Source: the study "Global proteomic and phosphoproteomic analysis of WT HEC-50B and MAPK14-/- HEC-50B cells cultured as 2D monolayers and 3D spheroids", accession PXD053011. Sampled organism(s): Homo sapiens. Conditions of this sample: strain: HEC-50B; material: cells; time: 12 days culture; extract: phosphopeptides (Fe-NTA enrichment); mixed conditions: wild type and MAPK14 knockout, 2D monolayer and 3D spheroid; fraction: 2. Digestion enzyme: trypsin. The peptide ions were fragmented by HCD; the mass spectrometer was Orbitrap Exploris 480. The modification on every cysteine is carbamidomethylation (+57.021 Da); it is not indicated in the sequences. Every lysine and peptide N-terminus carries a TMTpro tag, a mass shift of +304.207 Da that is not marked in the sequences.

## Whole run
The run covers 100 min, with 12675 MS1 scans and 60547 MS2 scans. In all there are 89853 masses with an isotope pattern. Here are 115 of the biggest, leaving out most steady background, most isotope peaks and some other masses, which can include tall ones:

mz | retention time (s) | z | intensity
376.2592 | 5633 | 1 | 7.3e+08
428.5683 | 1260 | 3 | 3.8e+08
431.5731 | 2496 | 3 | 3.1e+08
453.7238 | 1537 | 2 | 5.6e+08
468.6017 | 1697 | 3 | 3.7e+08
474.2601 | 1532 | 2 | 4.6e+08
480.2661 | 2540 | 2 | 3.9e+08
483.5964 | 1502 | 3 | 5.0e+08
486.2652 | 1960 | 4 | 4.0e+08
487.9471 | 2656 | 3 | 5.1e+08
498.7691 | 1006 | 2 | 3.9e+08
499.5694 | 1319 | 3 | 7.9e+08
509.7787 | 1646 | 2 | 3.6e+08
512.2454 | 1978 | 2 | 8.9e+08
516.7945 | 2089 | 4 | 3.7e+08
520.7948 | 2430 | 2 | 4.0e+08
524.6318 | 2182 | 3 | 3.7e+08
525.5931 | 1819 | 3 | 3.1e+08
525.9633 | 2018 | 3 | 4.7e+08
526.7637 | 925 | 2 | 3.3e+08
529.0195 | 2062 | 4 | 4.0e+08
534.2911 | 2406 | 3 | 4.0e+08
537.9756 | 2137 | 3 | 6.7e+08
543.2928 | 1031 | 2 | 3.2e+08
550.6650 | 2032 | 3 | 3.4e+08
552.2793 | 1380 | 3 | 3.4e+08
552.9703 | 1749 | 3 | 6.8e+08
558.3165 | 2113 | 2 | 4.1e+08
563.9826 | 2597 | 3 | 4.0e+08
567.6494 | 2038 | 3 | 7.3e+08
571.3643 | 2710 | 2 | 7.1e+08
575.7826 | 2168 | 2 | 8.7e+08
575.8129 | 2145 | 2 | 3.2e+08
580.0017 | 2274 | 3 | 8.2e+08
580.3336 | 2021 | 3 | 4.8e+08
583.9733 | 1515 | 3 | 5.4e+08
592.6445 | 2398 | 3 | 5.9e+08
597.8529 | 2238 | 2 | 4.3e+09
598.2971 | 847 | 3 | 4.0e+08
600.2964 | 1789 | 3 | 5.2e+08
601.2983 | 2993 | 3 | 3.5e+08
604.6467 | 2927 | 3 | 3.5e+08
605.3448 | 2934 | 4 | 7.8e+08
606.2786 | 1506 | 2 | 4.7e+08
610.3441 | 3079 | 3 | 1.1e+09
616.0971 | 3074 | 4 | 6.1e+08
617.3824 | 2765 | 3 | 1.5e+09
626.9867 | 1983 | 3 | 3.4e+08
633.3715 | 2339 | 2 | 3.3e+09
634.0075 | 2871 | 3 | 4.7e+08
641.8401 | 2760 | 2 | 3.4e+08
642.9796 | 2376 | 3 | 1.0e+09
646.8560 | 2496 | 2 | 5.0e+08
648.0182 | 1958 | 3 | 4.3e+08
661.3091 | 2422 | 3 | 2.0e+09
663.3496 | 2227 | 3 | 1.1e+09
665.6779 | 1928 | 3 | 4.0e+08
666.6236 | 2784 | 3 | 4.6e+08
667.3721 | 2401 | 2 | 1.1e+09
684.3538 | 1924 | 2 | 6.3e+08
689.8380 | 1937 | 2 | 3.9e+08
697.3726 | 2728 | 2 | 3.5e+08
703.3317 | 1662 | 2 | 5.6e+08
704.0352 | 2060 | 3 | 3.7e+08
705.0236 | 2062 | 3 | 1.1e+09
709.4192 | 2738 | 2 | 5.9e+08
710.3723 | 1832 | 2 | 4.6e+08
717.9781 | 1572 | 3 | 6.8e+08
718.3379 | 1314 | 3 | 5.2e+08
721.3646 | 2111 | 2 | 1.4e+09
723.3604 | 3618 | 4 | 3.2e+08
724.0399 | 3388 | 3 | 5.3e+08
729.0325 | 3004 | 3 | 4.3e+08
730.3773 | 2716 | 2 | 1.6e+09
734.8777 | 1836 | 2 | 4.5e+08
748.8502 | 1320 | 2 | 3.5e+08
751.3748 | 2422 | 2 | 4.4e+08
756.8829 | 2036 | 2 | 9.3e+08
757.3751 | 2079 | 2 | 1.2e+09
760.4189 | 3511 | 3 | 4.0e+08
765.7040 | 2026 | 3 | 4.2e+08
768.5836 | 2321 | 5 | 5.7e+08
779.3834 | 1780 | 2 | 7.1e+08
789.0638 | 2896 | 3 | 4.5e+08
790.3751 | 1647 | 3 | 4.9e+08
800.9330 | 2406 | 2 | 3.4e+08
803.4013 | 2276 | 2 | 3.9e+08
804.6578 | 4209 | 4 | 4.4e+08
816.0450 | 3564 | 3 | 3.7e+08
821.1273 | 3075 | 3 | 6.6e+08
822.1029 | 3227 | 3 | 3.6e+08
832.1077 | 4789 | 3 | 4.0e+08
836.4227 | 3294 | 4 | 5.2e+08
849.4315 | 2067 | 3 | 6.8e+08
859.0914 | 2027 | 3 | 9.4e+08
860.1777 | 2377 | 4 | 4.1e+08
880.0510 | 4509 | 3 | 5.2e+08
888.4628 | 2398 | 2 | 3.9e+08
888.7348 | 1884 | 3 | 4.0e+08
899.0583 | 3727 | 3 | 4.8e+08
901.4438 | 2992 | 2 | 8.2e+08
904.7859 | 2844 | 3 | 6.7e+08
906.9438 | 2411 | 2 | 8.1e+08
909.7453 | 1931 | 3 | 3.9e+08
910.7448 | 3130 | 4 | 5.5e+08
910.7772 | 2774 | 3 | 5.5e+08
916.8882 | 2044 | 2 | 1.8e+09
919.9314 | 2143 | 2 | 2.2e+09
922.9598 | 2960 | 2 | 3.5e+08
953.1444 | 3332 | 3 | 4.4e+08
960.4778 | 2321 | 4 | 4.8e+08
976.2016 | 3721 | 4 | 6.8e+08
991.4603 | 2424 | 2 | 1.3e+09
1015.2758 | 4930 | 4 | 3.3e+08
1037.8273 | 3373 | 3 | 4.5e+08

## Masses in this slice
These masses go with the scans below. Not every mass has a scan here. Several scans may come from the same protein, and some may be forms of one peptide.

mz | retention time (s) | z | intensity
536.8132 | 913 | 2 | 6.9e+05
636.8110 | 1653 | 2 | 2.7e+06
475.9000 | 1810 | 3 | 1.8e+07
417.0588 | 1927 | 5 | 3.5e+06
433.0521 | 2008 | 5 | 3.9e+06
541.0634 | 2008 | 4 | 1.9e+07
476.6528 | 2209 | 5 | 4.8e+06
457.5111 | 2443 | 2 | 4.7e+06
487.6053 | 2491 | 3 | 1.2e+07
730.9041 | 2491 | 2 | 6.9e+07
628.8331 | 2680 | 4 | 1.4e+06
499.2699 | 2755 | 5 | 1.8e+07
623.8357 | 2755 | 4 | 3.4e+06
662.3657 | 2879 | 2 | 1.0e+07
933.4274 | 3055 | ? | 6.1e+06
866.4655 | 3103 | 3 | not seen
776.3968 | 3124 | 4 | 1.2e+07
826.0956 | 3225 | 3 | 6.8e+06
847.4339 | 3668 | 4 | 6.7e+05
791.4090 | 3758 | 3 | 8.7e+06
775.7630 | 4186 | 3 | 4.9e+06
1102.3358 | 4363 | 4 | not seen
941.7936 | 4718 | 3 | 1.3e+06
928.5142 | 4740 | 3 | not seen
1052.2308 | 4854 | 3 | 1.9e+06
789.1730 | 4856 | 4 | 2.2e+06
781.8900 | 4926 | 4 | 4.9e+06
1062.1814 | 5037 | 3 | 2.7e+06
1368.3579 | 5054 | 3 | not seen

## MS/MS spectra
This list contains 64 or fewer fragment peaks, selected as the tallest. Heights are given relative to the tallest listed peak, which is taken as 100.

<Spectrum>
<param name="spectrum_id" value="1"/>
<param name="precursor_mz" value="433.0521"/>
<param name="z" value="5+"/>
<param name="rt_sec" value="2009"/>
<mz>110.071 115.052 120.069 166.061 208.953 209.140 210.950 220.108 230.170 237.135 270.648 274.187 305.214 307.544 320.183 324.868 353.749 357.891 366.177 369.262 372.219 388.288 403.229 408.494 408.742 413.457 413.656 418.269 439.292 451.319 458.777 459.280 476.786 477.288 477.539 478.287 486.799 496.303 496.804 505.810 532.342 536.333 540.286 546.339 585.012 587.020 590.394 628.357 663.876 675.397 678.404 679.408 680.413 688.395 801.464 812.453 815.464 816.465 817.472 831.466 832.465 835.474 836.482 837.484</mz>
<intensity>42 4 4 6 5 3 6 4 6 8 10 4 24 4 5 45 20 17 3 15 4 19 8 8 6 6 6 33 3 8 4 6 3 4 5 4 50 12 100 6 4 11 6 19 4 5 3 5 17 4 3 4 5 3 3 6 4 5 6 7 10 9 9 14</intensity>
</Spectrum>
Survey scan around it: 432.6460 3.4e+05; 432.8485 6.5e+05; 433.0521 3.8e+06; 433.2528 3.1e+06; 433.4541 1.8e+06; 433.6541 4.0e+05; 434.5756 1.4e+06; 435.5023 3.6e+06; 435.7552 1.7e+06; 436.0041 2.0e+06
Assigned peaks:
110.07,Imm-H
209.14,int(VH-CO)
237.14,int(VH)
305.21,tag ion
324.87,y5^3+
353.75,y3^2+
357.89,y6^3+
366.18,int(VHE)
369.26,b1^2+
413.46,precursor-H3PO4^5+
413.66,precursor-H3PO4^5+ isotope
418.27,y4^2+
439.29,b3-H3PO4^2+
451.32,y1
478.29,y5-NH3^2+
486.80,y5^2+
496.80,b4-H3PO4^2+
536.33,y6^2+
546.34,b5-H3PO4^2+
590.39,y2-NH3
628.36,y8-H3PO4^2+
663.88,y9-H3PO4^2+
First choice: KAS[Phospho]DVHEVRK [99%]
Protein: Pyruvate kinase PKM (PKM, P14618)

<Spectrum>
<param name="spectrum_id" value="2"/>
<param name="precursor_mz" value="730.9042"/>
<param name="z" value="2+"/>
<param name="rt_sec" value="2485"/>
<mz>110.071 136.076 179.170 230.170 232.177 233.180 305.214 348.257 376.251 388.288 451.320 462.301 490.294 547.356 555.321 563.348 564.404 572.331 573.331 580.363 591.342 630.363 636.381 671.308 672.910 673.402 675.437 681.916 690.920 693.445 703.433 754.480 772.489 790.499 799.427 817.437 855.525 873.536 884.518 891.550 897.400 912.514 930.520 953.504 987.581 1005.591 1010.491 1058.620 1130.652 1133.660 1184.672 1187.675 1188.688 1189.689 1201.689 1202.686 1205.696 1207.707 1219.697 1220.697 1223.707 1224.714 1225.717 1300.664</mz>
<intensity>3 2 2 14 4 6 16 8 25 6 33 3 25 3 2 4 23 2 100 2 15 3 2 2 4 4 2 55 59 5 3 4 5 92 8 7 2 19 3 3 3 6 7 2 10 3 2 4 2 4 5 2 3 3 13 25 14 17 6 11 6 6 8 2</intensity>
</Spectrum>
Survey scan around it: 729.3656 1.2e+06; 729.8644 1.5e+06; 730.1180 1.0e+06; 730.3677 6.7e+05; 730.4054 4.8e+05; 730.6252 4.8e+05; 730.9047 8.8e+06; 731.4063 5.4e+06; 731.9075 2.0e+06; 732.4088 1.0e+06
Assigned peaks:
305.21,tag ion
348.26,a1
376.25,b1
451.32,y1
462.30,a2
490.29,b2
564.40,y2
573.33,b3-H3PO4
671.31,b3
675.44,y3-H2O
681.92,precursor-H3PO4^2+
693.45,y3
772.49,y4-H2O
790.50,y4
799.43,b5-H3PO4
873.54,y5-H3PO4
897.40,b5
912.51,b6-H3PO4
953.50,y5-H2O
987.58,y6-H3PO4
1010.49,b6
First choice: ANT[Phospho]PELK [99%]
Protein: Protein ECT2 (ECT2, Q9H8V3)

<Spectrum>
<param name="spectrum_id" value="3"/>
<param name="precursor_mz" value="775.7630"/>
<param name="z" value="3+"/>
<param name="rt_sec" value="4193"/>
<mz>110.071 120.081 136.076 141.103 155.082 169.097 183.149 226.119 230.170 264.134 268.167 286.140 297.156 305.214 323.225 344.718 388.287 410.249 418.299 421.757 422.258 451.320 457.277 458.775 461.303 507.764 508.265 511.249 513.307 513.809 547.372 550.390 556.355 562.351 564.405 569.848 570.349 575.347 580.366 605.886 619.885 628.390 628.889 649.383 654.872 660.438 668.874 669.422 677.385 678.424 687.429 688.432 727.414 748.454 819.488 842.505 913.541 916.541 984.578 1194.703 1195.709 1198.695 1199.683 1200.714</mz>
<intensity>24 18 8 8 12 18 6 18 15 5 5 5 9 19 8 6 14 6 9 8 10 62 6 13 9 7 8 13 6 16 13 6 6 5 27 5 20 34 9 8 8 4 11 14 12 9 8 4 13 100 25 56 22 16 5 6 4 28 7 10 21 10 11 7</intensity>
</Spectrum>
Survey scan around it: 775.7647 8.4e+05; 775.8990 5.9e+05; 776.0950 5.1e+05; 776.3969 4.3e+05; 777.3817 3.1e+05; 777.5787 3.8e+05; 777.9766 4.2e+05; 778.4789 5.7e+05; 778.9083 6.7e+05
Assigned peaks:
226.12,int(PGA)
268.17,int(LPG)
286.14,int(AVD)
297.16,int(PGAA)
305.21,tag ion
410.25,y5-H3PO4^2+
451.32,y1
458.78,y6-H3PO4^2+
461.30,b2
507.76,y6^2+
508.27,y6^2+ isotope
511.25,int(PGAAVD)
562.35,y2-H2O
575.35,b3
580.37,y2
649.38,y3-H3PO4
660.44,a4
688.43,b4
748.45,y4-H3PO4
819.49,y5-H3PO4
842.51,b6
913.54,b7
916.54,y6-H3PO4
984.58,b8
First choice: GVNLPGAAVDLPAVS[Phospho]EK [99%]
Protein: Pyruvate kinase PKM (PKM, P14618)

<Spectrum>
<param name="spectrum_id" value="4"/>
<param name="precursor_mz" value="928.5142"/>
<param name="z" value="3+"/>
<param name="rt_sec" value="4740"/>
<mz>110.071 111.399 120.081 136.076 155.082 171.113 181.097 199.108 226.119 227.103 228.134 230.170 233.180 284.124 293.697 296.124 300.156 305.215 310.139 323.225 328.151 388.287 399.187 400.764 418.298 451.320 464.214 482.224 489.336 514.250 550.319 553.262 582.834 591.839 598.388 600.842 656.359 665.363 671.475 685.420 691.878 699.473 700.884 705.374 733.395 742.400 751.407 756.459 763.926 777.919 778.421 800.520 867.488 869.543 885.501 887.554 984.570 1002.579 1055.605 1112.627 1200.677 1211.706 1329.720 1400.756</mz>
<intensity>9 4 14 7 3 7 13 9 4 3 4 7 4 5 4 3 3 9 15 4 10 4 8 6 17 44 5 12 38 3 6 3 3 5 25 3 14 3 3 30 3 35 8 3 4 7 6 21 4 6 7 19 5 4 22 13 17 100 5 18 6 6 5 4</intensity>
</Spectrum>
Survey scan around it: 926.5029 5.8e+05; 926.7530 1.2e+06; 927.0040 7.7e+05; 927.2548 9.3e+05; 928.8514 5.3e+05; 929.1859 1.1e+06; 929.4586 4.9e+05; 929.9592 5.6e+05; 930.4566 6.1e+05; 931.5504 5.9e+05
Assigned peaks:
120.08,Imm-F
171.11,int(AV)
181.10,int(PT-H2O)
199.11,int(PT)
228.13,int(AVG)
300.16,int(AVE)
305.22,tag ion
310.14,int(PTE-H2O)
328.15,int(PTE)
399.19,int(PTEA)
418.30,b1
451.32,y1
489.34,b2
514.25,int(PITSD)
598.39,y2
671.48,a4
685.42,y3
699.47,b4
756.46,y4
800.52,b5
867.49,y5-H2O
869.54,b6-H2O
885.50,y5
887.55,b6
984.57,y6
1002.58,b7
1055.61,y7
1112.63,y8
1200.68,b9
1211.71,y9
1329.72,b10
1400.76,b11
First choice: LAPITSDPTEATAVGAVEASFK [99%]
Protein: Pyruvate kinase PKM (PKM, P14618)

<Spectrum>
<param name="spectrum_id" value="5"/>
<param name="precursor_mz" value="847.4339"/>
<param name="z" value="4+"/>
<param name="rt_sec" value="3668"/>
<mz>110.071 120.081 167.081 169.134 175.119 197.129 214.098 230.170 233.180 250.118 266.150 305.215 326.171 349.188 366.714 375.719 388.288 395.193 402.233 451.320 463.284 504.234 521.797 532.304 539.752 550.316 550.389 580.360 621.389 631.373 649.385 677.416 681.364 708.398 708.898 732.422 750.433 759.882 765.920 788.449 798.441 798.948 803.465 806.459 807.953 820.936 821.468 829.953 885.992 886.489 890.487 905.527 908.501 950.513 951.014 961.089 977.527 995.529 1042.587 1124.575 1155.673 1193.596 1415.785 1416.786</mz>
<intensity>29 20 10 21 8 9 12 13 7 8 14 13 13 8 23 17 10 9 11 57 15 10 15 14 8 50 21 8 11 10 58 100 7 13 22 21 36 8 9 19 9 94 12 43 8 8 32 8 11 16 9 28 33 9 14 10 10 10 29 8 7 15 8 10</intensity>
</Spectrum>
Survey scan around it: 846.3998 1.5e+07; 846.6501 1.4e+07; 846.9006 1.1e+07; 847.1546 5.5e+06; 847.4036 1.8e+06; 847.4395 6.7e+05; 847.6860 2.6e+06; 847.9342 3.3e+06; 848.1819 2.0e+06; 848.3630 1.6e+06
Assigned peaks:
110.07,Imm-H
169.13,int(PV-CO)
197.13,int(PV)
305.22,tag ion
326.17,int(PVE)
451.32,y1
463.28,b2
521.80,y6^2+
532.30,b3-H2O
550.32,b3
580.36,y2
621.39,a4
631.37,b4-H2O
649.39,b4
677.42,y3
708.40,y9^2+
708.90,y9^2+ isotope
732.42,b5-H2O
750.43,b5
788.45,y4-H2O
803.47,b6-H2O
806.46,y4
820.94,y11-NH3^2+
821.47,b6
885.99,y12^2+
886.49,y12^2+ isotope
890.49,b7-H2O
905.53,y5
908.50,b7
950.51,y13^2+
951.01,y13^2+ isotope
977.53,b8-H2O
995.53,b8
1042.59,y6
1124.58,b9
1155.67,y7
1193.60,b10-H3PO4
1415.79,y9
1416.79,y9 isotope
First choice: SASVTASSES[Phospho]PVEIQNPYLHVEPEK [99%]
Protein: Apoptosis-stimulating of p53 protein 2 (TP53BP2, Q13625)

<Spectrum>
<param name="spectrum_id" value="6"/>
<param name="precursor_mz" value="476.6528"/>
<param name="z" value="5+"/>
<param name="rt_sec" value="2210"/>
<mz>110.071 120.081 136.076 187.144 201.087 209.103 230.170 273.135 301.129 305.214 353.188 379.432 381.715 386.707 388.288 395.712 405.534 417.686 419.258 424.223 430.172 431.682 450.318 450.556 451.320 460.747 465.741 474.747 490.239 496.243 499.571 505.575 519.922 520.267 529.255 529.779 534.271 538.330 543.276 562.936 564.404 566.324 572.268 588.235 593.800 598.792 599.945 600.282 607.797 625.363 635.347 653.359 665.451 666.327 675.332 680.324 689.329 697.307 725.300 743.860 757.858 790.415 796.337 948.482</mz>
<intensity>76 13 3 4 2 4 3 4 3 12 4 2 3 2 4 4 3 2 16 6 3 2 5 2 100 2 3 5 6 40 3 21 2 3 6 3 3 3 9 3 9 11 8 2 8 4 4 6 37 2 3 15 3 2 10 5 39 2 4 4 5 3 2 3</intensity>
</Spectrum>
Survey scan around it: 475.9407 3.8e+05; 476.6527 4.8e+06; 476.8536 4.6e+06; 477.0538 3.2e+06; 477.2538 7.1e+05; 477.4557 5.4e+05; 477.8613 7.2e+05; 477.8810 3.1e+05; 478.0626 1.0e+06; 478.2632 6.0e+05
Assigned peaks:
110.07,Imm-H
120.08,Imm-F
136.08,Imm-Y
201.09,int(AE)
209.10,int(HA)
273.14,int(YH-CO)
301.13,int(YH)
305.21,tag ion
386.71,b4-H2O^2+
395.71,b4^2+
405.53,b8^3+
419.26,b1
424.22,b5^2+
430.17,int(HEY)
451.32,y1
465.74,b6-H2O^2+
474.75,b6^2+
505.58,b10^3+
529.26,b11^3+
534.27,b7-H2O^2+
538.33,a2
543.28,b7^2+
564.40,y2
566.32,b2
572.27,b12^3+
598.79,b8-H2O^2+
607.80,b8^2+
625.36,a3
635.35,b3-H2O
653.36,b3
665.45,y3
680.32,b9-H2O^2+
689.33,b9^2+
757.86,b10^2+
790.42,b4
948.48,b6
First choice: NFSHGTHEYHAETIK [99%]
Protein: Pyruvate kinase PKM (PKM, P14618)

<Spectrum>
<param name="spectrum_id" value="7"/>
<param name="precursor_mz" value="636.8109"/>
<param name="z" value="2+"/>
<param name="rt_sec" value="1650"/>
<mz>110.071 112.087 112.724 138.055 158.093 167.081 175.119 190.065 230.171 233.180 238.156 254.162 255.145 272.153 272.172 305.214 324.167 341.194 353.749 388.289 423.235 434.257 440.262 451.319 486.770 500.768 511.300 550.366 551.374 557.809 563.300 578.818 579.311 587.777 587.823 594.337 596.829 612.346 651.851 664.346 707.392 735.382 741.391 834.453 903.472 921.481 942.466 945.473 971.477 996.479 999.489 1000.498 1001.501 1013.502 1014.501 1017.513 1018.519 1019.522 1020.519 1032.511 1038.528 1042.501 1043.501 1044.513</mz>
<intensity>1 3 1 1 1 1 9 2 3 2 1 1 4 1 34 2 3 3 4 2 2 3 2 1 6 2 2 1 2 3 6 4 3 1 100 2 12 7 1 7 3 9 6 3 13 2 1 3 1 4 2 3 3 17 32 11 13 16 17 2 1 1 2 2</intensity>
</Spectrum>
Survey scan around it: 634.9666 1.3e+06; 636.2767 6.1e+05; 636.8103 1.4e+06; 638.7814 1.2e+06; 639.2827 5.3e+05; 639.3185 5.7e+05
Assigned peaks:
112.09,Imm-R-NH3
158.09,y1-NH3
175.12,y1
254.16,y2-H2O
255.15,y2-NH3
272.17,y2
305.21,tag ion
341.19,y3-H3PO4
434.26,b1
440.26,y4-H3PO4
511.30,y5-H3PO4
563.30,b2
587.82,precursor-H3PO4^2+
612.35,y6-H3PO4
664.35,b3
707.39,a4
735.38,b4
741.39,y7-H3PO4
834.45,b5
903.47,b6-H3PO4
First choice: EETAVS[Phospho]PR [99%]
Protein: Protein PAXX (PAXX, Q9BUH6)

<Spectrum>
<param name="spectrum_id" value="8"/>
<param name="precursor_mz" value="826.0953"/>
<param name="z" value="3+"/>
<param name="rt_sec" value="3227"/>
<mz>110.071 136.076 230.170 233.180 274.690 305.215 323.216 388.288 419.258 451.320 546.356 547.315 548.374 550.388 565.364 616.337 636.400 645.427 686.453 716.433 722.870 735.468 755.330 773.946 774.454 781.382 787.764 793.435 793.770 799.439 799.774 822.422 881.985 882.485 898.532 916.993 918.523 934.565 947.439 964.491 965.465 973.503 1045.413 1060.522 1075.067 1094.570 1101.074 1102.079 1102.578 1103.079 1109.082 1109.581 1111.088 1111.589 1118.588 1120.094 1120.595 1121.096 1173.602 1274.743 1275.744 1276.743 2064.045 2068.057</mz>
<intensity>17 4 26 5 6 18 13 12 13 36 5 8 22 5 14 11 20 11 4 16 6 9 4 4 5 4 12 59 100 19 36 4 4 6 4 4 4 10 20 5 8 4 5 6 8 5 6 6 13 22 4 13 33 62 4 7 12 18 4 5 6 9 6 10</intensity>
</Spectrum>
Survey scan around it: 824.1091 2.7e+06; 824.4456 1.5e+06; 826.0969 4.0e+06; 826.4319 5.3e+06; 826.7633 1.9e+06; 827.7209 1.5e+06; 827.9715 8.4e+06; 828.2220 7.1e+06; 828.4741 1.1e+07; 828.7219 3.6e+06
Assigned peaks:
305.22,tag ion
419.26,b1
451.32,y1
547.32,b2
565.36,y2
616.34,b3-H3PO4
636.40,y3
716.43,y10^2+
722.87,b10-H3PO4^2+
735.47,y4
773.95,y11^2+
774.45,y11^2+ isotope
793.44,precursor-H3PO4^3+
793.77,precursor-H3PO4^3+ isotope
822.42,b12-H3PO4^2+
881.99,y13^2+
882.49,y13^2+ isotope
934.57,y6
947.44,b6-H3PO4
964.49,b15-H3PO4^2+
1045.41,b6
1060.52,b7-H3PO4
1173.60,b8-H3PO4
First choice: NQS[Phospho]SEDILRDAQVANK [95%]
Protein: Apoptosis-stimulating of p53 protein 2 (TP53BP2, Q13625)

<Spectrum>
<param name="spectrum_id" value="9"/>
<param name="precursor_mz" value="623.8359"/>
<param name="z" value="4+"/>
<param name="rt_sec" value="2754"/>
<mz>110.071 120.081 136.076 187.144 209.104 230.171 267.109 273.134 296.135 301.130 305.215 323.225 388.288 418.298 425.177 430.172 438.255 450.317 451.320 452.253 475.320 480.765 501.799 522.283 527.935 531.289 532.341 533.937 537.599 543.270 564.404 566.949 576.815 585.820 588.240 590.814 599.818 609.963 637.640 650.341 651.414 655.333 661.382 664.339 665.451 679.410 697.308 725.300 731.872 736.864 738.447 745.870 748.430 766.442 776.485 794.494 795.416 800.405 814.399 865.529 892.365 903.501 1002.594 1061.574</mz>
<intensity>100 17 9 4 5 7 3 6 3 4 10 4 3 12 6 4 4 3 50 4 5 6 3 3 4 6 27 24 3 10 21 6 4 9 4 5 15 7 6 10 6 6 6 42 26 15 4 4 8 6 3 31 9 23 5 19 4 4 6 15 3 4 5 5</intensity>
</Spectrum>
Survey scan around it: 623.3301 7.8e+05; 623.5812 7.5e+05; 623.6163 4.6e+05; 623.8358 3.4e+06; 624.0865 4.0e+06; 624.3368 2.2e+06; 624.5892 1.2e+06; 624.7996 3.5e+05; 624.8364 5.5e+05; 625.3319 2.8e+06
Compared with scan 6, this peptide measures about 113.09 Da heavier. Shared peaks include that scan's y1, y2 and y3. Shifted by that mass, divided by the ion's charge: scan 6's b1 to 532.34 (b2 here), b2 to 679.41 (b3 here), b3 to 766.44 (b4 here), b4 to 903.50 (b5 here), b4^2+ to 452.25 (b5^2+ here).
Assigned peaks:
110.07,Imm-H
120.08,Imm-F
136.08,Imm-Y
209.10,int(HA)
267.11,int(HE)
273.13,int(YH-CO)
296.14,int(HGT)
301.13,int(YH)
305.22,tag ion
418.30,b1
425.18,int(GTHE)
430.17,int(HEY)
451.32,y1
452.25,b5^2+
480.77,b6^2+
501.80,y6^2+
522.28,b7-H2O^2+
531.29,b7^2+
532.34,b2
543.27,b11^3+
564.40,y2
566.95,b12^3+
590.81,b8-H2O^2+
599.82,b8^2+
609.96,b13^3+
651.41,a3
655.33,b9-H2O^2+
664.34,b9^2+
665.45,y3
679.41,b3
736.86,b10-H2O^2+
738.45,a4
745.87,b10^2+
748.43,b4-H2O
766.44,b4
776.49,y4-H2O
794.49,y4
795.42,y11^2+
814.40,b11^2+
865.53,y5
903.50,b5
1002.59,y6
1061.57,b7
First choice: LNFSHGTHEYHAETIK [99%]
Protein: Pyruvate kinase PKM (PKM, P14618)

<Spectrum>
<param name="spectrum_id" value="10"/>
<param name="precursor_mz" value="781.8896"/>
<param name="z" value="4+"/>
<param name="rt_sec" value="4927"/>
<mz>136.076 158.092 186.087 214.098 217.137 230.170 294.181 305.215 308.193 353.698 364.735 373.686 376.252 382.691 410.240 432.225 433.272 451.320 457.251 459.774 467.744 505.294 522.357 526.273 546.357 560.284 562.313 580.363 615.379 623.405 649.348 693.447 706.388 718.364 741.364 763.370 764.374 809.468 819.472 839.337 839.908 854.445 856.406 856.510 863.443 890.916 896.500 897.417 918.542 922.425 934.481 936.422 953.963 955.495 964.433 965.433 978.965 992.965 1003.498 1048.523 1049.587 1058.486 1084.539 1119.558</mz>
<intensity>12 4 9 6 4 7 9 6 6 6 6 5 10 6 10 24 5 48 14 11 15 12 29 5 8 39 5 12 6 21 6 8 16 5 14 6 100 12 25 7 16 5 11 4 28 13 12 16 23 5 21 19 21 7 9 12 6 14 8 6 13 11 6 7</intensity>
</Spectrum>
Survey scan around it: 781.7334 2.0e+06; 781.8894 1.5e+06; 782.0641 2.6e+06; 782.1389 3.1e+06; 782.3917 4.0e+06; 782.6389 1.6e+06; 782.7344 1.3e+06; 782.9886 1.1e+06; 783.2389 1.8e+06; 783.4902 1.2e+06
Assigned peaks:
158.09,int(AN-CO)
186.09,int(AN)
305.22,tag ion
376.25,b1
451.32,y1
505.29,b2
522.36,y2
562.31,b3
623.41,y3
649.35,b4
764.37,b5
809.47,y5
839.91,y13^2+
863.44,b6
896.50,y6
897.42,y14^2+
934.48,b7
953.96,y15^2+
1003.50,y16^2+
1048.52,b8
1119.56,b9
First choice: AEGSDVANAVLDGADCIMLSGETAK, carrying a sodium ion in place of a proton (+21.982 Da) at an undetermined site [90%]
Protein: Pyruvate kinase PKM (PKM, P14618)

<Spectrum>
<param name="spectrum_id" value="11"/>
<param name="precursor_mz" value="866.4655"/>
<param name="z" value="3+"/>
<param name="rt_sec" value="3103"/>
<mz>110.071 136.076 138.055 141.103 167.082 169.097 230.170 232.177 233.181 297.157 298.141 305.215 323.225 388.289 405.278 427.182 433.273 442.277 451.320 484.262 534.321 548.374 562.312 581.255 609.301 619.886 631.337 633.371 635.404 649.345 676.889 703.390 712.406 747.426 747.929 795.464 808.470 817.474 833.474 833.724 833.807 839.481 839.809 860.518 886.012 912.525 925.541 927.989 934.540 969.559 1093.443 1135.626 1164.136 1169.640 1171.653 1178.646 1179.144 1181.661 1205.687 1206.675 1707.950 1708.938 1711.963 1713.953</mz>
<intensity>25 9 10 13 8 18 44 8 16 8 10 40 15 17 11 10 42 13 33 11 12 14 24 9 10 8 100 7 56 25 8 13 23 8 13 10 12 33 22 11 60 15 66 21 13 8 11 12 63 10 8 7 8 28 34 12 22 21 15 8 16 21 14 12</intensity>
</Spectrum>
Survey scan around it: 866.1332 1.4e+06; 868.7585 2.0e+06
Assigned peaks:
305.22,tag ion
405.28,a1
433.27,b1
451.32,y1
534.32,a2
562.31,b2
631.34,b3-H3PO4
635.40,y3
833.47,precursor-H3PO4^3+
833.81,precursor-H3PO4^3+ isotope
860.52,y5
886.01,y14^2+
925.54,y15-H2O^2+
934.54,y15^2+
1205.69,y8
First choice: QES[Phospho]PPAAAVRPFTPQPSK at M+1 [90%]
Protein: Apoptosis-stimulating of p53 protein 2 (TP53BP2, Q13625)

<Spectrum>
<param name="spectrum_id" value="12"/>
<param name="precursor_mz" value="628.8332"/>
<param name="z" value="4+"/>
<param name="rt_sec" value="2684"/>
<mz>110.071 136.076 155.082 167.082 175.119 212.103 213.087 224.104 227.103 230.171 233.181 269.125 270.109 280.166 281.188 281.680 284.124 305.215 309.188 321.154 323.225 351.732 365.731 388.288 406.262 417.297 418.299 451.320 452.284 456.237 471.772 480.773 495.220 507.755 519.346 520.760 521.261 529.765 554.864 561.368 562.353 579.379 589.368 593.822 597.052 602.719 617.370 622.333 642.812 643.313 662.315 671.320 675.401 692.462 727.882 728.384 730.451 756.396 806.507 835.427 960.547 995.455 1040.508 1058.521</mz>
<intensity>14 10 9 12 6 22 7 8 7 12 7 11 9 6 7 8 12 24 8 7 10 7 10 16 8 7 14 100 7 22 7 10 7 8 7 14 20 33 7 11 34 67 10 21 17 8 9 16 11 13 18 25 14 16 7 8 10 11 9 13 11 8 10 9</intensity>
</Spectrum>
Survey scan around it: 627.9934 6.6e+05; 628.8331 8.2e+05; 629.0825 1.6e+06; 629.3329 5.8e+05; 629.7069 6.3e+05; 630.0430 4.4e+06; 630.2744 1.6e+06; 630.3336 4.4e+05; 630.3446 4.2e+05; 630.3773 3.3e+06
Assigned peaks:
155.08,int(GP)
212.10,int(PN)
227.10,int(EP)
269.13,int(GPN)
281.68,y2-NH3^2+
284.12,int(PEG)
305.22,tag ion
309.19,b3-H3PO4^2+
365.73,b4-H3PO4^2+
451.32,y1
452.28,y5^2+
456.24,b5-H2O^2+
480.77,b6-H3PO4^2+
495.22,int(PEGPN)
520.76,b6-H2O^2+
529.77,b6^2+
561.37,y2-H2O
562.35,y2-NH3
579.38,y2
593.82,b8-H3PO4^2+
617.37,b3-H3PO4
622.33,b9-H3PO4^2+
642.81,b8^2+
643.31,b8^2+ isotope
662.32,b9-H2O^2+
671.32,b9^2+
692.46,y3
727.88,b11-H3PO4^2+
728.38,b11-H3PO4^2+ isotope
730.45,b4-H3PO4
756.40,b12-H3PO4^2+
806.51,y4
960.55,b6-H3PO4
1040.51,b6-H2O
1058.52,b6
First choice: RSS[Phospho]ITEPEGPNGPNIQK [55%]; alternatively RS[Phospho]SITEPEGPNGPNIQK [40%]
Too few site-determining ions to place the modification firmly.
Protein: Apoptosis-stimulating of p53 protein 2 (TP53BP2, Q13625)

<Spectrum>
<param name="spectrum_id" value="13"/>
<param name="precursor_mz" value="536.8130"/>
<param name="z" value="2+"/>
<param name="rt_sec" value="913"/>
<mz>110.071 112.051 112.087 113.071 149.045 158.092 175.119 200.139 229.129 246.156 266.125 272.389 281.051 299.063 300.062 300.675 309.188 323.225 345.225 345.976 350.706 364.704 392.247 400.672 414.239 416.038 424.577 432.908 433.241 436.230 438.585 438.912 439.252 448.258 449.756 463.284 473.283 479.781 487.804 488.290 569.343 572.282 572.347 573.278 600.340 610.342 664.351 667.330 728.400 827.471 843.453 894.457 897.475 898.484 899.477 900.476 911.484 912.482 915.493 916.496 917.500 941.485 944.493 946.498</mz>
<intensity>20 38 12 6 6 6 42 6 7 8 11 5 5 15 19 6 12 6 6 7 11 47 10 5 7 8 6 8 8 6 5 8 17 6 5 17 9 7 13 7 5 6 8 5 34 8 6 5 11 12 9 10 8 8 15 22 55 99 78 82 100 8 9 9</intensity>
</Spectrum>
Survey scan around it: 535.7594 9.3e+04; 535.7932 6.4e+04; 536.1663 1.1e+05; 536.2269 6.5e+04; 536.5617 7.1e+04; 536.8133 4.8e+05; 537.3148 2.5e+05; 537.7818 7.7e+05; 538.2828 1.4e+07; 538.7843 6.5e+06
Assigned peaks:
110.07,Imm-H
112.09,Imm-R-NH3
158.09,y1-NH3
175.12,y1
229.13,y2-NH3
246.16,y2
345.23,y3
364.70,b4^2+
392.25,b1
414.24,b5^2+
436.23,int(AHQV)
449.76,b6^2+
463.28,b2
473.28,y4
572.35,a3
600.34,b3
610.34,y5
664.35,y6-NH3
728.40,b4
827.47,b5
First choice: SAHQVAR [99%]
Protein: Pyruvate kinase PKM (PKM, P14618)

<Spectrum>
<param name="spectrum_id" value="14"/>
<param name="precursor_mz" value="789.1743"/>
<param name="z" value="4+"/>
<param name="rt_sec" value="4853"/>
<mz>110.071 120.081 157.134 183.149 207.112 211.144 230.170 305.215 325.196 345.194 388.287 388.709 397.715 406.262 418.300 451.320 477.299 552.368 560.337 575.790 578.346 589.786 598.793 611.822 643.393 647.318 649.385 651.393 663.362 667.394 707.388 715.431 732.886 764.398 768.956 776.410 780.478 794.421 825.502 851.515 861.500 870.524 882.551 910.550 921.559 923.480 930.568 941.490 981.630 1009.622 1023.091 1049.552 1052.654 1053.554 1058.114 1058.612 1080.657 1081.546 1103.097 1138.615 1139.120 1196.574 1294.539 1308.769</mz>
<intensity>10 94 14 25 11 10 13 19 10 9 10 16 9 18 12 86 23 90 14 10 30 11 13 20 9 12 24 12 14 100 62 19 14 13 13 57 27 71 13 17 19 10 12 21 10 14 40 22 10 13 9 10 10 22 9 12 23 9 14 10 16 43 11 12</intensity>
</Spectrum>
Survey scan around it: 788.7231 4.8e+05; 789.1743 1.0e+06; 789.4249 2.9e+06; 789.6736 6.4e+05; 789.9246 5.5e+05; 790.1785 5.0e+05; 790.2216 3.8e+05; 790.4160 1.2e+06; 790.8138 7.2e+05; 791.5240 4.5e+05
Assigned peaks:
120.08,Imm-F
183.15,int(PI-CO)
211.14,int(PI)
305.22,tag ion
325.20,y3-H2O^2+
406.26,b1
451.32,y1
477.30,b2
552.37,y2
560.34,b3-H2O
578.35,b3
643.39,int(PILYR)
649.39,y3-H2O
667.39,y3
707.39,b4
768.96,y11^2+
776.41,b5-H2O
780.48,y4
794.42,b5
825.50,y12^2+
851.52,y5
921.56,y14-H2O^2+
923.48,b6-H2O
930.57,y14^2+
941.49,b6
1053.55,b17-H3PO4^2+
1058.11,y17-H3PO4^2+
1058.61,y17-H3PO4^2+ isotope
1081.55,b8-H3PO4
1103.10,b18-H3PO4^2+
1138.62,b19-H3PO4^2+
1139.12,b19-H3PO4^2+ isotope
1196.57,b9-H3PO4
First choice: TATESFAS[Phospho]DPILYRPVAVALDTK [99%]
Protein: Pyruvate kinase PKM (PKM, P14618)

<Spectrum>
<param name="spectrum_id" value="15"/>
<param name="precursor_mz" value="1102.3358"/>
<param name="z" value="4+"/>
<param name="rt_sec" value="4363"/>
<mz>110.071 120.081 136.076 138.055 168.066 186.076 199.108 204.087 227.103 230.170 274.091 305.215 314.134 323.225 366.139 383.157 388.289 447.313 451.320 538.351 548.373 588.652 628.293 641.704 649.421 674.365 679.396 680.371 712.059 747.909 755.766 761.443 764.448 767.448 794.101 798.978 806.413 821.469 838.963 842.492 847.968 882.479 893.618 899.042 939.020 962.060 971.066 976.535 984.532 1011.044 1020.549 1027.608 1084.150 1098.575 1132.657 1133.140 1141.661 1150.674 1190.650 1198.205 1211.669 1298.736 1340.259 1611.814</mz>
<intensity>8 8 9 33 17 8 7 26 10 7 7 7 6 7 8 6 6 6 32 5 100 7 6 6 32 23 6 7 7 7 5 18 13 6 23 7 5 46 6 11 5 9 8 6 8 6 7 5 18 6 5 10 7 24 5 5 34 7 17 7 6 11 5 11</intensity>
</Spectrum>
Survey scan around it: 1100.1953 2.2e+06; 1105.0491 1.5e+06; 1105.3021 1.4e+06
Assigned peaks:
110.07,Imm-H
136.08,Imm-Y
199.11,int(TP)
227.10,int(PE)
305.22,tag ion
314.13,int(PES)
447.31,b2^2+
451.32,y1
548.37,y2
628.29,int(PESSIN)
649.42,y3
680.37,b13^3+
747.91,b7^2+
755.77,b15^3+
764.45,y4
794.10,b16^3+
798.98,b9-H3PO4^2+
806.41,y12^2+
821.47,y5
838.96,b9-H2O^2+
842.49,b10-H3PO4^2+
847.97,b9^2+
882.48,b10-H2O^2+
893.62,b2
899.04,b11-H3PO4^2+
939.02,b11-H2O^2+
971.07,b13-H3PO4^2+
976.54,b12^2+
984.53,y6
1011.04,b13-H2O^2+
1027.61,b14-H3PO4^2+
1084.15,b15-H3PO4^2+
1098.58,y7
1133.14,b15^2+
1141.66,b16-H3PO4^2+
1190.65,b16^2+
1198.21,b17-H3PO4^2+
1211.67,y8
1298.74,b19-H3PO4^2+
1611.81,y12
First choice: KRPS[Phospho]AEHSLSIGSLLDISNTPESSINYGDTPK [80%]; alternatively KRPSAEHS[Phospho]LSIGSLLDISNTPESSINYGDTPK [15%]
Too few site-determining ions to place the modification firmly.
Protein: Protein ECT2 (ECT2, Q9H8V3)

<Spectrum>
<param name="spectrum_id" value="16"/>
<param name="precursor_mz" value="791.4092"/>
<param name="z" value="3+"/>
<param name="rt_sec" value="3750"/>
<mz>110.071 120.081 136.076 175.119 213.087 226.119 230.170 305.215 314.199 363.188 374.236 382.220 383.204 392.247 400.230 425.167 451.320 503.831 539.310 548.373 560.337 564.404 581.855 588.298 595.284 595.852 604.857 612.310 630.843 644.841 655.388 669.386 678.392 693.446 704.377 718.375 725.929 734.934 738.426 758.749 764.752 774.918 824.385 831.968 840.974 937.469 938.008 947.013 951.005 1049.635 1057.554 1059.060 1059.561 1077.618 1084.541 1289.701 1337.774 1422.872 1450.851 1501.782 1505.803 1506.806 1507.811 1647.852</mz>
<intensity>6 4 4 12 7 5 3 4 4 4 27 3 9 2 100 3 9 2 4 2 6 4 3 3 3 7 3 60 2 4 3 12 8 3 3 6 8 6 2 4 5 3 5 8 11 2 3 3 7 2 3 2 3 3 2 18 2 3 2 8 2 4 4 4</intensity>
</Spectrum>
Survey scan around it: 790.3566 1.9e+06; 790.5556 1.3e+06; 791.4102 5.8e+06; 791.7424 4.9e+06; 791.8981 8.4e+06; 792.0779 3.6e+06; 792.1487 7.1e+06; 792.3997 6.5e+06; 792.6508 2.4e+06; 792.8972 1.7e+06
Assigned peaks:
120.08,Imm-F
175.12,y1
213.09,int(PD)
226.12,int(PQ)
305.22,tag ion
314.20,b3-H3PO4^2+
363.19,b3^2+
382.22,y3-H2O
383.20,y3-NH3
400.23,y3
425.17,int(PDPD)
539.31,b8-H3PO4^2+
588.30,b8^2+
595.28,y5-NH3
595.85,b9-H3PO4^2+
612.31,y5
644.84,b9^2+
669.39,b10-H3PO4^2+
718.38,b10^2+
725.93,b11-H3PO4^2+
758.75,precursor-H3PO4^3+
774.92,b11^2+
824.39,y7
831.97,b13-H3PO4^2+
937.47,y8
938.01,b15-H3PO4^2+
951.01,y17^2+
1077.62,b8-H3PO4
1084.54,y9
1337.77,b10-H3PO4
1450.85,b11-H3PO4
1647.85,y15
First choice: S[Phospho]PRPAGPQLFLPDPDPQR [99%]
Protein: Protein PAXX (PAXX, Q9BUH6)

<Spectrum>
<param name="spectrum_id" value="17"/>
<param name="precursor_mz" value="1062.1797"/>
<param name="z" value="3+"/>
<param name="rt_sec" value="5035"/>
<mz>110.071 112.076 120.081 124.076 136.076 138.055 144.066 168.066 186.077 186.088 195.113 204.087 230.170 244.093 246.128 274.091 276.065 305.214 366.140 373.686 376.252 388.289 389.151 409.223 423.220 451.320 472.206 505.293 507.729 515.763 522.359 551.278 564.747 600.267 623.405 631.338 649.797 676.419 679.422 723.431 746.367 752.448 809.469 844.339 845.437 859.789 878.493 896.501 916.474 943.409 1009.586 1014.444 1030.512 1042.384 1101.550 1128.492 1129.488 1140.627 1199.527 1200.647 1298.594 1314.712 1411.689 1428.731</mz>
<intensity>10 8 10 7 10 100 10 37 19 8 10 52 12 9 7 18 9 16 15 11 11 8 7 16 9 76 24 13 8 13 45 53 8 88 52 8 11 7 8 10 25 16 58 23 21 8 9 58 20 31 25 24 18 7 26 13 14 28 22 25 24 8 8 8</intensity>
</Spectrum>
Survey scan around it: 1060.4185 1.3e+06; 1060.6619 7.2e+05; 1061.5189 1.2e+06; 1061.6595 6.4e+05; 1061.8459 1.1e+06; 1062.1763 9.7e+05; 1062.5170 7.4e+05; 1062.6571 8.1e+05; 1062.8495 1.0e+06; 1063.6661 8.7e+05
Assigned peaks:
186.09,int(AN)
244.09,int(DGA)
276.07,int(DC)
305.21,tag ion
376.25,b1
389.15,int(DCI)
451.32,y1
505.29,b2
522.36,y2
623.41,y3
631.34,b4-H3PO4
746.37,b5-H3PO4
752.45,y4
809.47,y5
844.34,b5
845.44,b6-H3PO4
878.49,y6-H2O
896.50,y6
916.47,b7-H3PO4
943.41,b6
1009.59,y7
1014.44,b7
1030.51,b8-H3PO4
1101.55,b9-H3PO4
1128.49,b8
1129.49,b8 isotope
1140.63,y8
1199.53,b9
1298.59,b10
1411.69,b11
1428.73,b12-H3PO4
First choice: AEGS[Phospho]DVANAVLDGADCIMLSGETAK at M+2 [99%]
Protein: Pyruvate kinase PKM (PKM, P14618)

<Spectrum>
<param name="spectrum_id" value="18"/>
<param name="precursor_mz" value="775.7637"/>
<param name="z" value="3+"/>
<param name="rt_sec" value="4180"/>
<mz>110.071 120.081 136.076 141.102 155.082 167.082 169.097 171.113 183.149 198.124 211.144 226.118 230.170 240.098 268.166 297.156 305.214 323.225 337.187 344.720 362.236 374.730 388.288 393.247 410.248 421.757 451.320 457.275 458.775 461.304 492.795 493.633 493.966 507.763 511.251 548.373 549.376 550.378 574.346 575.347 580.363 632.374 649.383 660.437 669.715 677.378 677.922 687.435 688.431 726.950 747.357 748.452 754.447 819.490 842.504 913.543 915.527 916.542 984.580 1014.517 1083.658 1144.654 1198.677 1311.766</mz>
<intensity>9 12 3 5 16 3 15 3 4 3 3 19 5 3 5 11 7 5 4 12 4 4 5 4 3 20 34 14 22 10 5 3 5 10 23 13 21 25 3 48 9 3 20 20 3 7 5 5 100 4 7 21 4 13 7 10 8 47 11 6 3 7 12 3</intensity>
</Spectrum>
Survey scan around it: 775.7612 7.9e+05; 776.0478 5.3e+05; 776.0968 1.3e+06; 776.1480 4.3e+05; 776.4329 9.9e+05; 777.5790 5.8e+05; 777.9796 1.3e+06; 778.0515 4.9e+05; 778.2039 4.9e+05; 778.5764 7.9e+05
Same precursor as scan 3 and at about the same time. Recurring here: that scan's b3, b4, b6, b7, b8, y1, y2 and y6^2+.
Assigned peaks:
141.10,int(PA-CO)
155.08,int(PG)
169.10,int(PA)
171.11,int(AV)
183.15,int(LP-CO)
211.14,int(LP)
226.12,int(PGA)
268.17,int(LPG)
297.16,int(PGAA)
305.21,tag ion
362.24,b1
374.73,y4-H3PO4^2+
410.25,y5-H3PO4^2+
451.32,y1
458.78,y6-H3PO4^2+
461.30,b2
507.76,y6^2+
511.25,int(PGAAVD)
575.35,b3
580.36,y2
649.38,y3-H3PO4
660.44,a4
688.43,b4
747.36,y3
748.45,y4-H3PO4
819.49,y5-H3PO4
842.50,b6
913.54,b7
916.54,y6-H3PO4
984.58,b8
1014.52,y6
1083.66,b9
1144.65,y8-H3PO4
1198.68,b10
1311.77,b11
First choice: GVNLPGAAVDLPAVS[Phospho]EK [99%]
Protein: Pyruvate kinase PKM (PKM, P14618)

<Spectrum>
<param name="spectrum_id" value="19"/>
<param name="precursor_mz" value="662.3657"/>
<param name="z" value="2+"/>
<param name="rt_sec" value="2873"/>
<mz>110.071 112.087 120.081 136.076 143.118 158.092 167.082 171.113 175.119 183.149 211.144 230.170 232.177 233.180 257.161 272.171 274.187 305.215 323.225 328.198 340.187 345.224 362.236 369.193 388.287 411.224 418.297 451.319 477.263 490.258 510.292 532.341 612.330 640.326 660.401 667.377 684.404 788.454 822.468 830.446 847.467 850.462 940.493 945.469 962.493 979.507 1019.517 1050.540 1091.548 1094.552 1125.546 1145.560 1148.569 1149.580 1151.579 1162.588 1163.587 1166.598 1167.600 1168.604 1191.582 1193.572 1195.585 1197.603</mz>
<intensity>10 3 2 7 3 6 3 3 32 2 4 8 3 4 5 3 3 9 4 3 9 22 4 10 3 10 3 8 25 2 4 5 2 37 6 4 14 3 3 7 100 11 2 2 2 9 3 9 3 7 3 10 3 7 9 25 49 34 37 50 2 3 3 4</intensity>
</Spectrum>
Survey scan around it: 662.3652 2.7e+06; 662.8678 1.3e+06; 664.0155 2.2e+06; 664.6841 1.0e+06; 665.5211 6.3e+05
Assigned peaks:
112.09,Imm-R-NH3
136.08,Imm-Y
143.12,int(AV-CO)
158.09,y1-NH3
171.11,int(AV)
175.12,y1
183.15,int(PL-CO)
211.14,int(PL)
257.16,y2-NH3
274.19,y2
305.22,tag ion
328.20,y3-NH3
340.19,int(PLE)
345.22,y3
362.24,b1
411.22,int(PLEA)
477.26,b2
510.29,int(PLEAV)
612.33,a3
640.33,b3
667.38,y6-NH3
684.40,y6
822.47,a5
830.45,y7-NH3
847.47,y7
850.46,b5
945.47,y8-NH3
962.49,y8
979.51,b6
1050.54,b7
First choice: GDYPLEAVR [99%]
Protein: Pyruvate kinase PKM (PKM, P14618)

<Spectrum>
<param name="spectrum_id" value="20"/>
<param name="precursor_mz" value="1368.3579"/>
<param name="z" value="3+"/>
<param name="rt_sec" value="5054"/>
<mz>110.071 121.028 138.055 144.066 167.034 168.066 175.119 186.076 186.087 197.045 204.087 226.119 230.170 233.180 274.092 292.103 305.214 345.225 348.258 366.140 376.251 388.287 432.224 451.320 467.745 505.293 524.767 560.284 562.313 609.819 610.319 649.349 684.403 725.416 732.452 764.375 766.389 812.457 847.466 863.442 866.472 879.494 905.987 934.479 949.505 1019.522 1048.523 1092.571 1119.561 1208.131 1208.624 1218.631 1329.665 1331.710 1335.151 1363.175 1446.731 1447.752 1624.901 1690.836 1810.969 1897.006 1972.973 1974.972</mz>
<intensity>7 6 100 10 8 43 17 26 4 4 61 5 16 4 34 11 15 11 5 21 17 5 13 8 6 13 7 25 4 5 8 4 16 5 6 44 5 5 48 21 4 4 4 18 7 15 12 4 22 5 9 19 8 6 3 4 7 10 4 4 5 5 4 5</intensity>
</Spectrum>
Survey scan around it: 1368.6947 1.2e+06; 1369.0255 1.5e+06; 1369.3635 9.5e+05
Against scan 19, the neutral mass is about 2779.34 Da heavier. Shared peaks include scan 19's y1, y3, y6 and y7.
Assigned peaks:
175.12,y1
305.21,tag ion
345.23,y3
348.26,a1
376.25,b1
505.29,b2
562.31,b3
649.35,b4
684.40,y6
764.38,b5
812.46,y12^2+
847.47,y7
863.44,b6
934.48,b7
1019.52,y9
1048.52,b8
1119.56,b9
1218.63,b10
1331.71,b11
1446.73,b12
1897.01,y15
First choice: AEGSDVANAVLDGADCIMLSGETAKGDYPLEAVR [99%]
Protein: Pyruvate kinase PKM (PKM, P14618)

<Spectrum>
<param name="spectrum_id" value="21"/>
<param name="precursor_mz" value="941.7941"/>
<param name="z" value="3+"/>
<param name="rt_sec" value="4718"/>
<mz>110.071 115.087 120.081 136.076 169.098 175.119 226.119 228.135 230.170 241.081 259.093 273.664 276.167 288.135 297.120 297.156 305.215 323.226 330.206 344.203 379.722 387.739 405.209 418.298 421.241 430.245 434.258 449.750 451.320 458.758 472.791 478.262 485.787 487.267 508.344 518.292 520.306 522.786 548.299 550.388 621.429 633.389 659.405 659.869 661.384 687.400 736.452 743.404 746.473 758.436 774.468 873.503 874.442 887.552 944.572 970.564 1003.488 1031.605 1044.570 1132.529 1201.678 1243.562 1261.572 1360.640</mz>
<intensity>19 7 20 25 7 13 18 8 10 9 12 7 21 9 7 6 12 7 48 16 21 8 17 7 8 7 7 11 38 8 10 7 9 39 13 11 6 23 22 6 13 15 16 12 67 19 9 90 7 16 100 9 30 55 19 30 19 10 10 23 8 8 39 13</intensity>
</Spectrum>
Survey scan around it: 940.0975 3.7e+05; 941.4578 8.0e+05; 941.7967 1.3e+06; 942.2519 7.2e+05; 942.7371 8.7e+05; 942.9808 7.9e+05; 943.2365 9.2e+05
Assigned peaks:
136.08,Imm-Y
175.12,y1
226.12,int(PQ)
228.14,int(NL)
241.08,int(EE-H2O)
259.09,int(EE)
276.17,y2
305.22,tag ion
405.21,y3
434.26,b1
518.29,y4
520.31,a2
548.30,b2
633.39,a3
661.38,b3
743.40,y6
746.47,a4
774.47,b4
874.44,y7
887.55,b5
944.57,b6
1003.49,y8
1031.61,b7
1132.53,y9
1201.68,b9-H3PO4
1243.56,y10-H2O
1261.57,y10
1360.64,y11
First choice: ENLLIGSTS[Phospho]YVEEEMPQIETR at M+1 [45%]; alternatively ENLLIGST[Phospho]SYVEEEMPQIETR at M+1 [40%]; alternatively ENLLIGSTSY[Phospho]VEEEMPQIETR at M+1 [10%]; alternatively ENLLIGS[Phospho]TSYVEEEMPQIETR at M+1 [5%]
Too few site-determining ions to place the modification firmly.
Protein: Protein ECT2 (ECT2, Q9H8V3)

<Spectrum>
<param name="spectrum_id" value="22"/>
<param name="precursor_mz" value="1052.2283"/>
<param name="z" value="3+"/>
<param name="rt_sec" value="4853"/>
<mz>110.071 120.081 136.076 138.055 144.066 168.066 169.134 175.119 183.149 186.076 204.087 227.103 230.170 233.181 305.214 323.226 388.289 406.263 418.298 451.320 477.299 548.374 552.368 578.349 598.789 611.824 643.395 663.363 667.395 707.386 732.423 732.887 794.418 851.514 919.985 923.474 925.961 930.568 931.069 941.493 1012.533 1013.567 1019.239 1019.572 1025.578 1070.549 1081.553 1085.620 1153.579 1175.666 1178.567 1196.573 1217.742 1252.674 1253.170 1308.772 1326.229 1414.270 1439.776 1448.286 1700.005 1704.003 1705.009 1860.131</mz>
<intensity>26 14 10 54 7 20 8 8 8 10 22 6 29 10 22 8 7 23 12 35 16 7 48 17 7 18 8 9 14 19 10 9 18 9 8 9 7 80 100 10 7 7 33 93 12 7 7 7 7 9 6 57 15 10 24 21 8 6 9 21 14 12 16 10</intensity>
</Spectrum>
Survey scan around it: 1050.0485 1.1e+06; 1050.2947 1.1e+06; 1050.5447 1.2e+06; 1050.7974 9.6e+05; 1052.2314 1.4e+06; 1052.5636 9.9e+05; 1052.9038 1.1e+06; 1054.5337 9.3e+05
Assigned peaks:
120.08,Imm-F
136.08,Imm-Y
305.21,tag ion
406.26,b1
451.32,y1
477.30,b2
552.37,y2
578.35,b3
643.40,int(PILYR)
667.40,y3
707.39,b4
794.42,b5
851.51,y5
919.99,b14-H3PO4^2+
923.47,b6-H2O
930.57,y14^2+
931.07,y14^2+ isotope
941.49,b6
1012.53,b7
1019.24,precursor-H3PO4^3+
1019.57,precursor-H3PO4^3+ isotope
1081.55,b8-H3PO4
1196.57,b9-H3PO4
1217.74,y9
1252.67,b21-H3PO4^2+
1253.17,b21-H3PO4^2+ isotope
1860.13,y14
First choice: TATESFAS[Phospho]DPILYRPVAVALDTK at M+1 [99%]
Protein: Pyruvate kinase PKM (PKM, P14618)

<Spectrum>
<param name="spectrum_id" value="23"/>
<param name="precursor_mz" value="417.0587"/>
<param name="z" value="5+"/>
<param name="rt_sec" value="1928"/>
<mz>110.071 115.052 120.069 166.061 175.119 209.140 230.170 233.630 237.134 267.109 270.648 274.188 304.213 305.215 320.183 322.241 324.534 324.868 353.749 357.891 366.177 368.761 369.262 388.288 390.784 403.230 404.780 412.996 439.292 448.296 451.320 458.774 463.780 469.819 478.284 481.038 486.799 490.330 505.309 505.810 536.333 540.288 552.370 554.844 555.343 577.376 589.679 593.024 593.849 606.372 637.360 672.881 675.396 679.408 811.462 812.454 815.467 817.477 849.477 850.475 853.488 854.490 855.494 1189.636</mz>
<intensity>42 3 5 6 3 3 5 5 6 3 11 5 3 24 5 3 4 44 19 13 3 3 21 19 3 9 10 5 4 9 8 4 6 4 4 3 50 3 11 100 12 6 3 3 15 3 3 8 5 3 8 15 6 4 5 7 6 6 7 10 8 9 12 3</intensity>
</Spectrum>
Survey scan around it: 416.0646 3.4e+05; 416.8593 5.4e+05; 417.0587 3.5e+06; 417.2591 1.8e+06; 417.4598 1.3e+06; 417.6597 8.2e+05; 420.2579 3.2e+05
Relative to scan 1, the neutral mass is about 79.97 Da lighter. The peaks in common include scan 1's b1^2+, y1, y3^2+, y5^2+, y5^3+, y6^2+ and y6^3+.
Assigned peaks:
110.07,Imm-H
209.14,int(VH-CO)
237.13,int(VH)
267.11,int(HE)
304.21,y2^2+
305.22,tag ion
324.87,y5^3+
353.75,y3^2+
357.89,y6^3+
366.18,int(VHE)
369.26,b1^2+
404.78,b2^2+
439.29,b3-H2O^2+
448.30,b3^2+
451.32,y1
478.28,y5-NH3^2+
486.80,y5^2+
505.81,b4^2+
536.33,y6^2+
555.34,b5^2+
593.85,y7^2+
637.36,y8^2+
672.88,y9^2+
First choice: KASDVHEVRK [99%]
Protein: Pyruvate kinase PKM (PKM, P14618)

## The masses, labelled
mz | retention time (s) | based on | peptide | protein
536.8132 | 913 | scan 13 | SAHQVAR | PKM
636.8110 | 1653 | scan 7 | EETAVS[Phospho]PR | PAXX
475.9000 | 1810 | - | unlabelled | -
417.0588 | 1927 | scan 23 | KASDVHEVRK | PKM
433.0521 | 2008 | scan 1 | KAS[Phospho]DVHEVRK | PKM
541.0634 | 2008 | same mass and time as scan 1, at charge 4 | KAS[Phospho]DVHEVRK | PKM
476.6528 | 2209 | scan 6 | NFSHGTHEYHAETIK | PKM
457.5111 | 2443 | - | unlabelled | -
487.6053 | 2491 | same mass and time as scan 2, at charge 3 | ANT[Phospho]PELK | ECT2
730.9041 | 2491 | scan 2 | ANT[Phospho]PELK | ECT2
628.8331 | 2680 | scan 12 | RSS[Phospho]ITEPEGPNGPNIQK (site uncertain) | TP53BP2
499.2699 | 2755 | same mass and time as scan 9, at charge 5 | LNFSHGTHEYHAETIK | PKM
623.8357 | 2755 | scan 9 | LNFSHGTHEYHAETIK | PKM
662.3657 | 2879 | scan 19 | GDYPLEAVR | PKM
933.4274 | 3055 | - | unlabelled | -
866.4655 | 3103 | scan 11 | QES[Phospho]PPAAAVRPFTPQPSK at M+1 | TP53BP2
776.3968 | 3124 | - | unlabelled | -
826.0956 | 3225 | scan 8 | NQS[Phospho]SEDILRDAQVANK | TP53BP2
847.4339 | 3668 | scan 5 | SASVTASSES[Phospho]PVEIQNPYLHVEPEK | TP53BP2
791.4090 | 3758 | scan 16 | S[Phospho]PRPAGPQLFLPDPDPQR | PAXX
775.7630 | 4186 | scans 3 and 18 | GVNLPGAAVDLPAVS[Phospho]EK | PKM
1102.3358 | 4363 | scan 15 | KRPS[Phospho]AEHSLSIGSLLDISNTPESSINYGDTPK (site uncertain) | ECT2
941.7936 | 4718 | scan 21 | ENLLIGSTS[Phospho]YVEEEMPQIETR at M+1 (site uncertain) | ECT2
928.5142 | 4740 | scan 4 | LAPITSDPTEATAVGAVEASFK | PKM
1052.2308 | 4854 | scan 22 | TATESFAS[Phospho]DPILYRPVAVALDTK at M+1 | PKM
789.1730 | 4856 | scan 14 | TATESFAS[Phospho]DPILYRPVAVALDTK | PKM
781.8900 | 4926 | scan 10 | AEGSDVANAVLDGADCIMLSGETAK, carrying a sodium ion in place of a proton (+21.982 Da) at an undetermined site | PKM
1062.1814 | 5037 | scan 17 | AEGS[Phospho]DVANAVLDGADCIMLSGETAK at M+2 | PKM
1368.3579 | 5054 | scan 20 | AEGSDVANAVLDGADCIMLSGETAKGDYPLEAVR | PKM

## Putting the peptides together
- Scans 1, 3, 4, 6, 9, 10, 13, 14, 17, 18, 19, 20, 22 and 23: 10 peptides of Pyruvate kinase PKM (PKM, P14618). These scans cover residues 74-89, 93-115, 208-224, 247-256, 343-376, 401-422 and 437-443 of its 531 residues.
- Scans 2, 15 and 21: 3 peptides of Protein ECT2 (ECT2, Q9H8V3). These scans cover residues 32-52, 357-363 and 403-434 of its 914 residues.
- Scans 5, 8, 11 and 12: 4 peptides of Apoptosis-stimulating of p53 protein 2 (TP53BP2, Q13625). These scans cover residues 478-493, 574-591, 735-751 and 774-798 of its 1128 residues.
- Scans 7 and 16: 2 peptides of Protein PAXX (PAXX, Q9BUH6). These scans cover residues 143-150 and 152-169 of its 204 residues.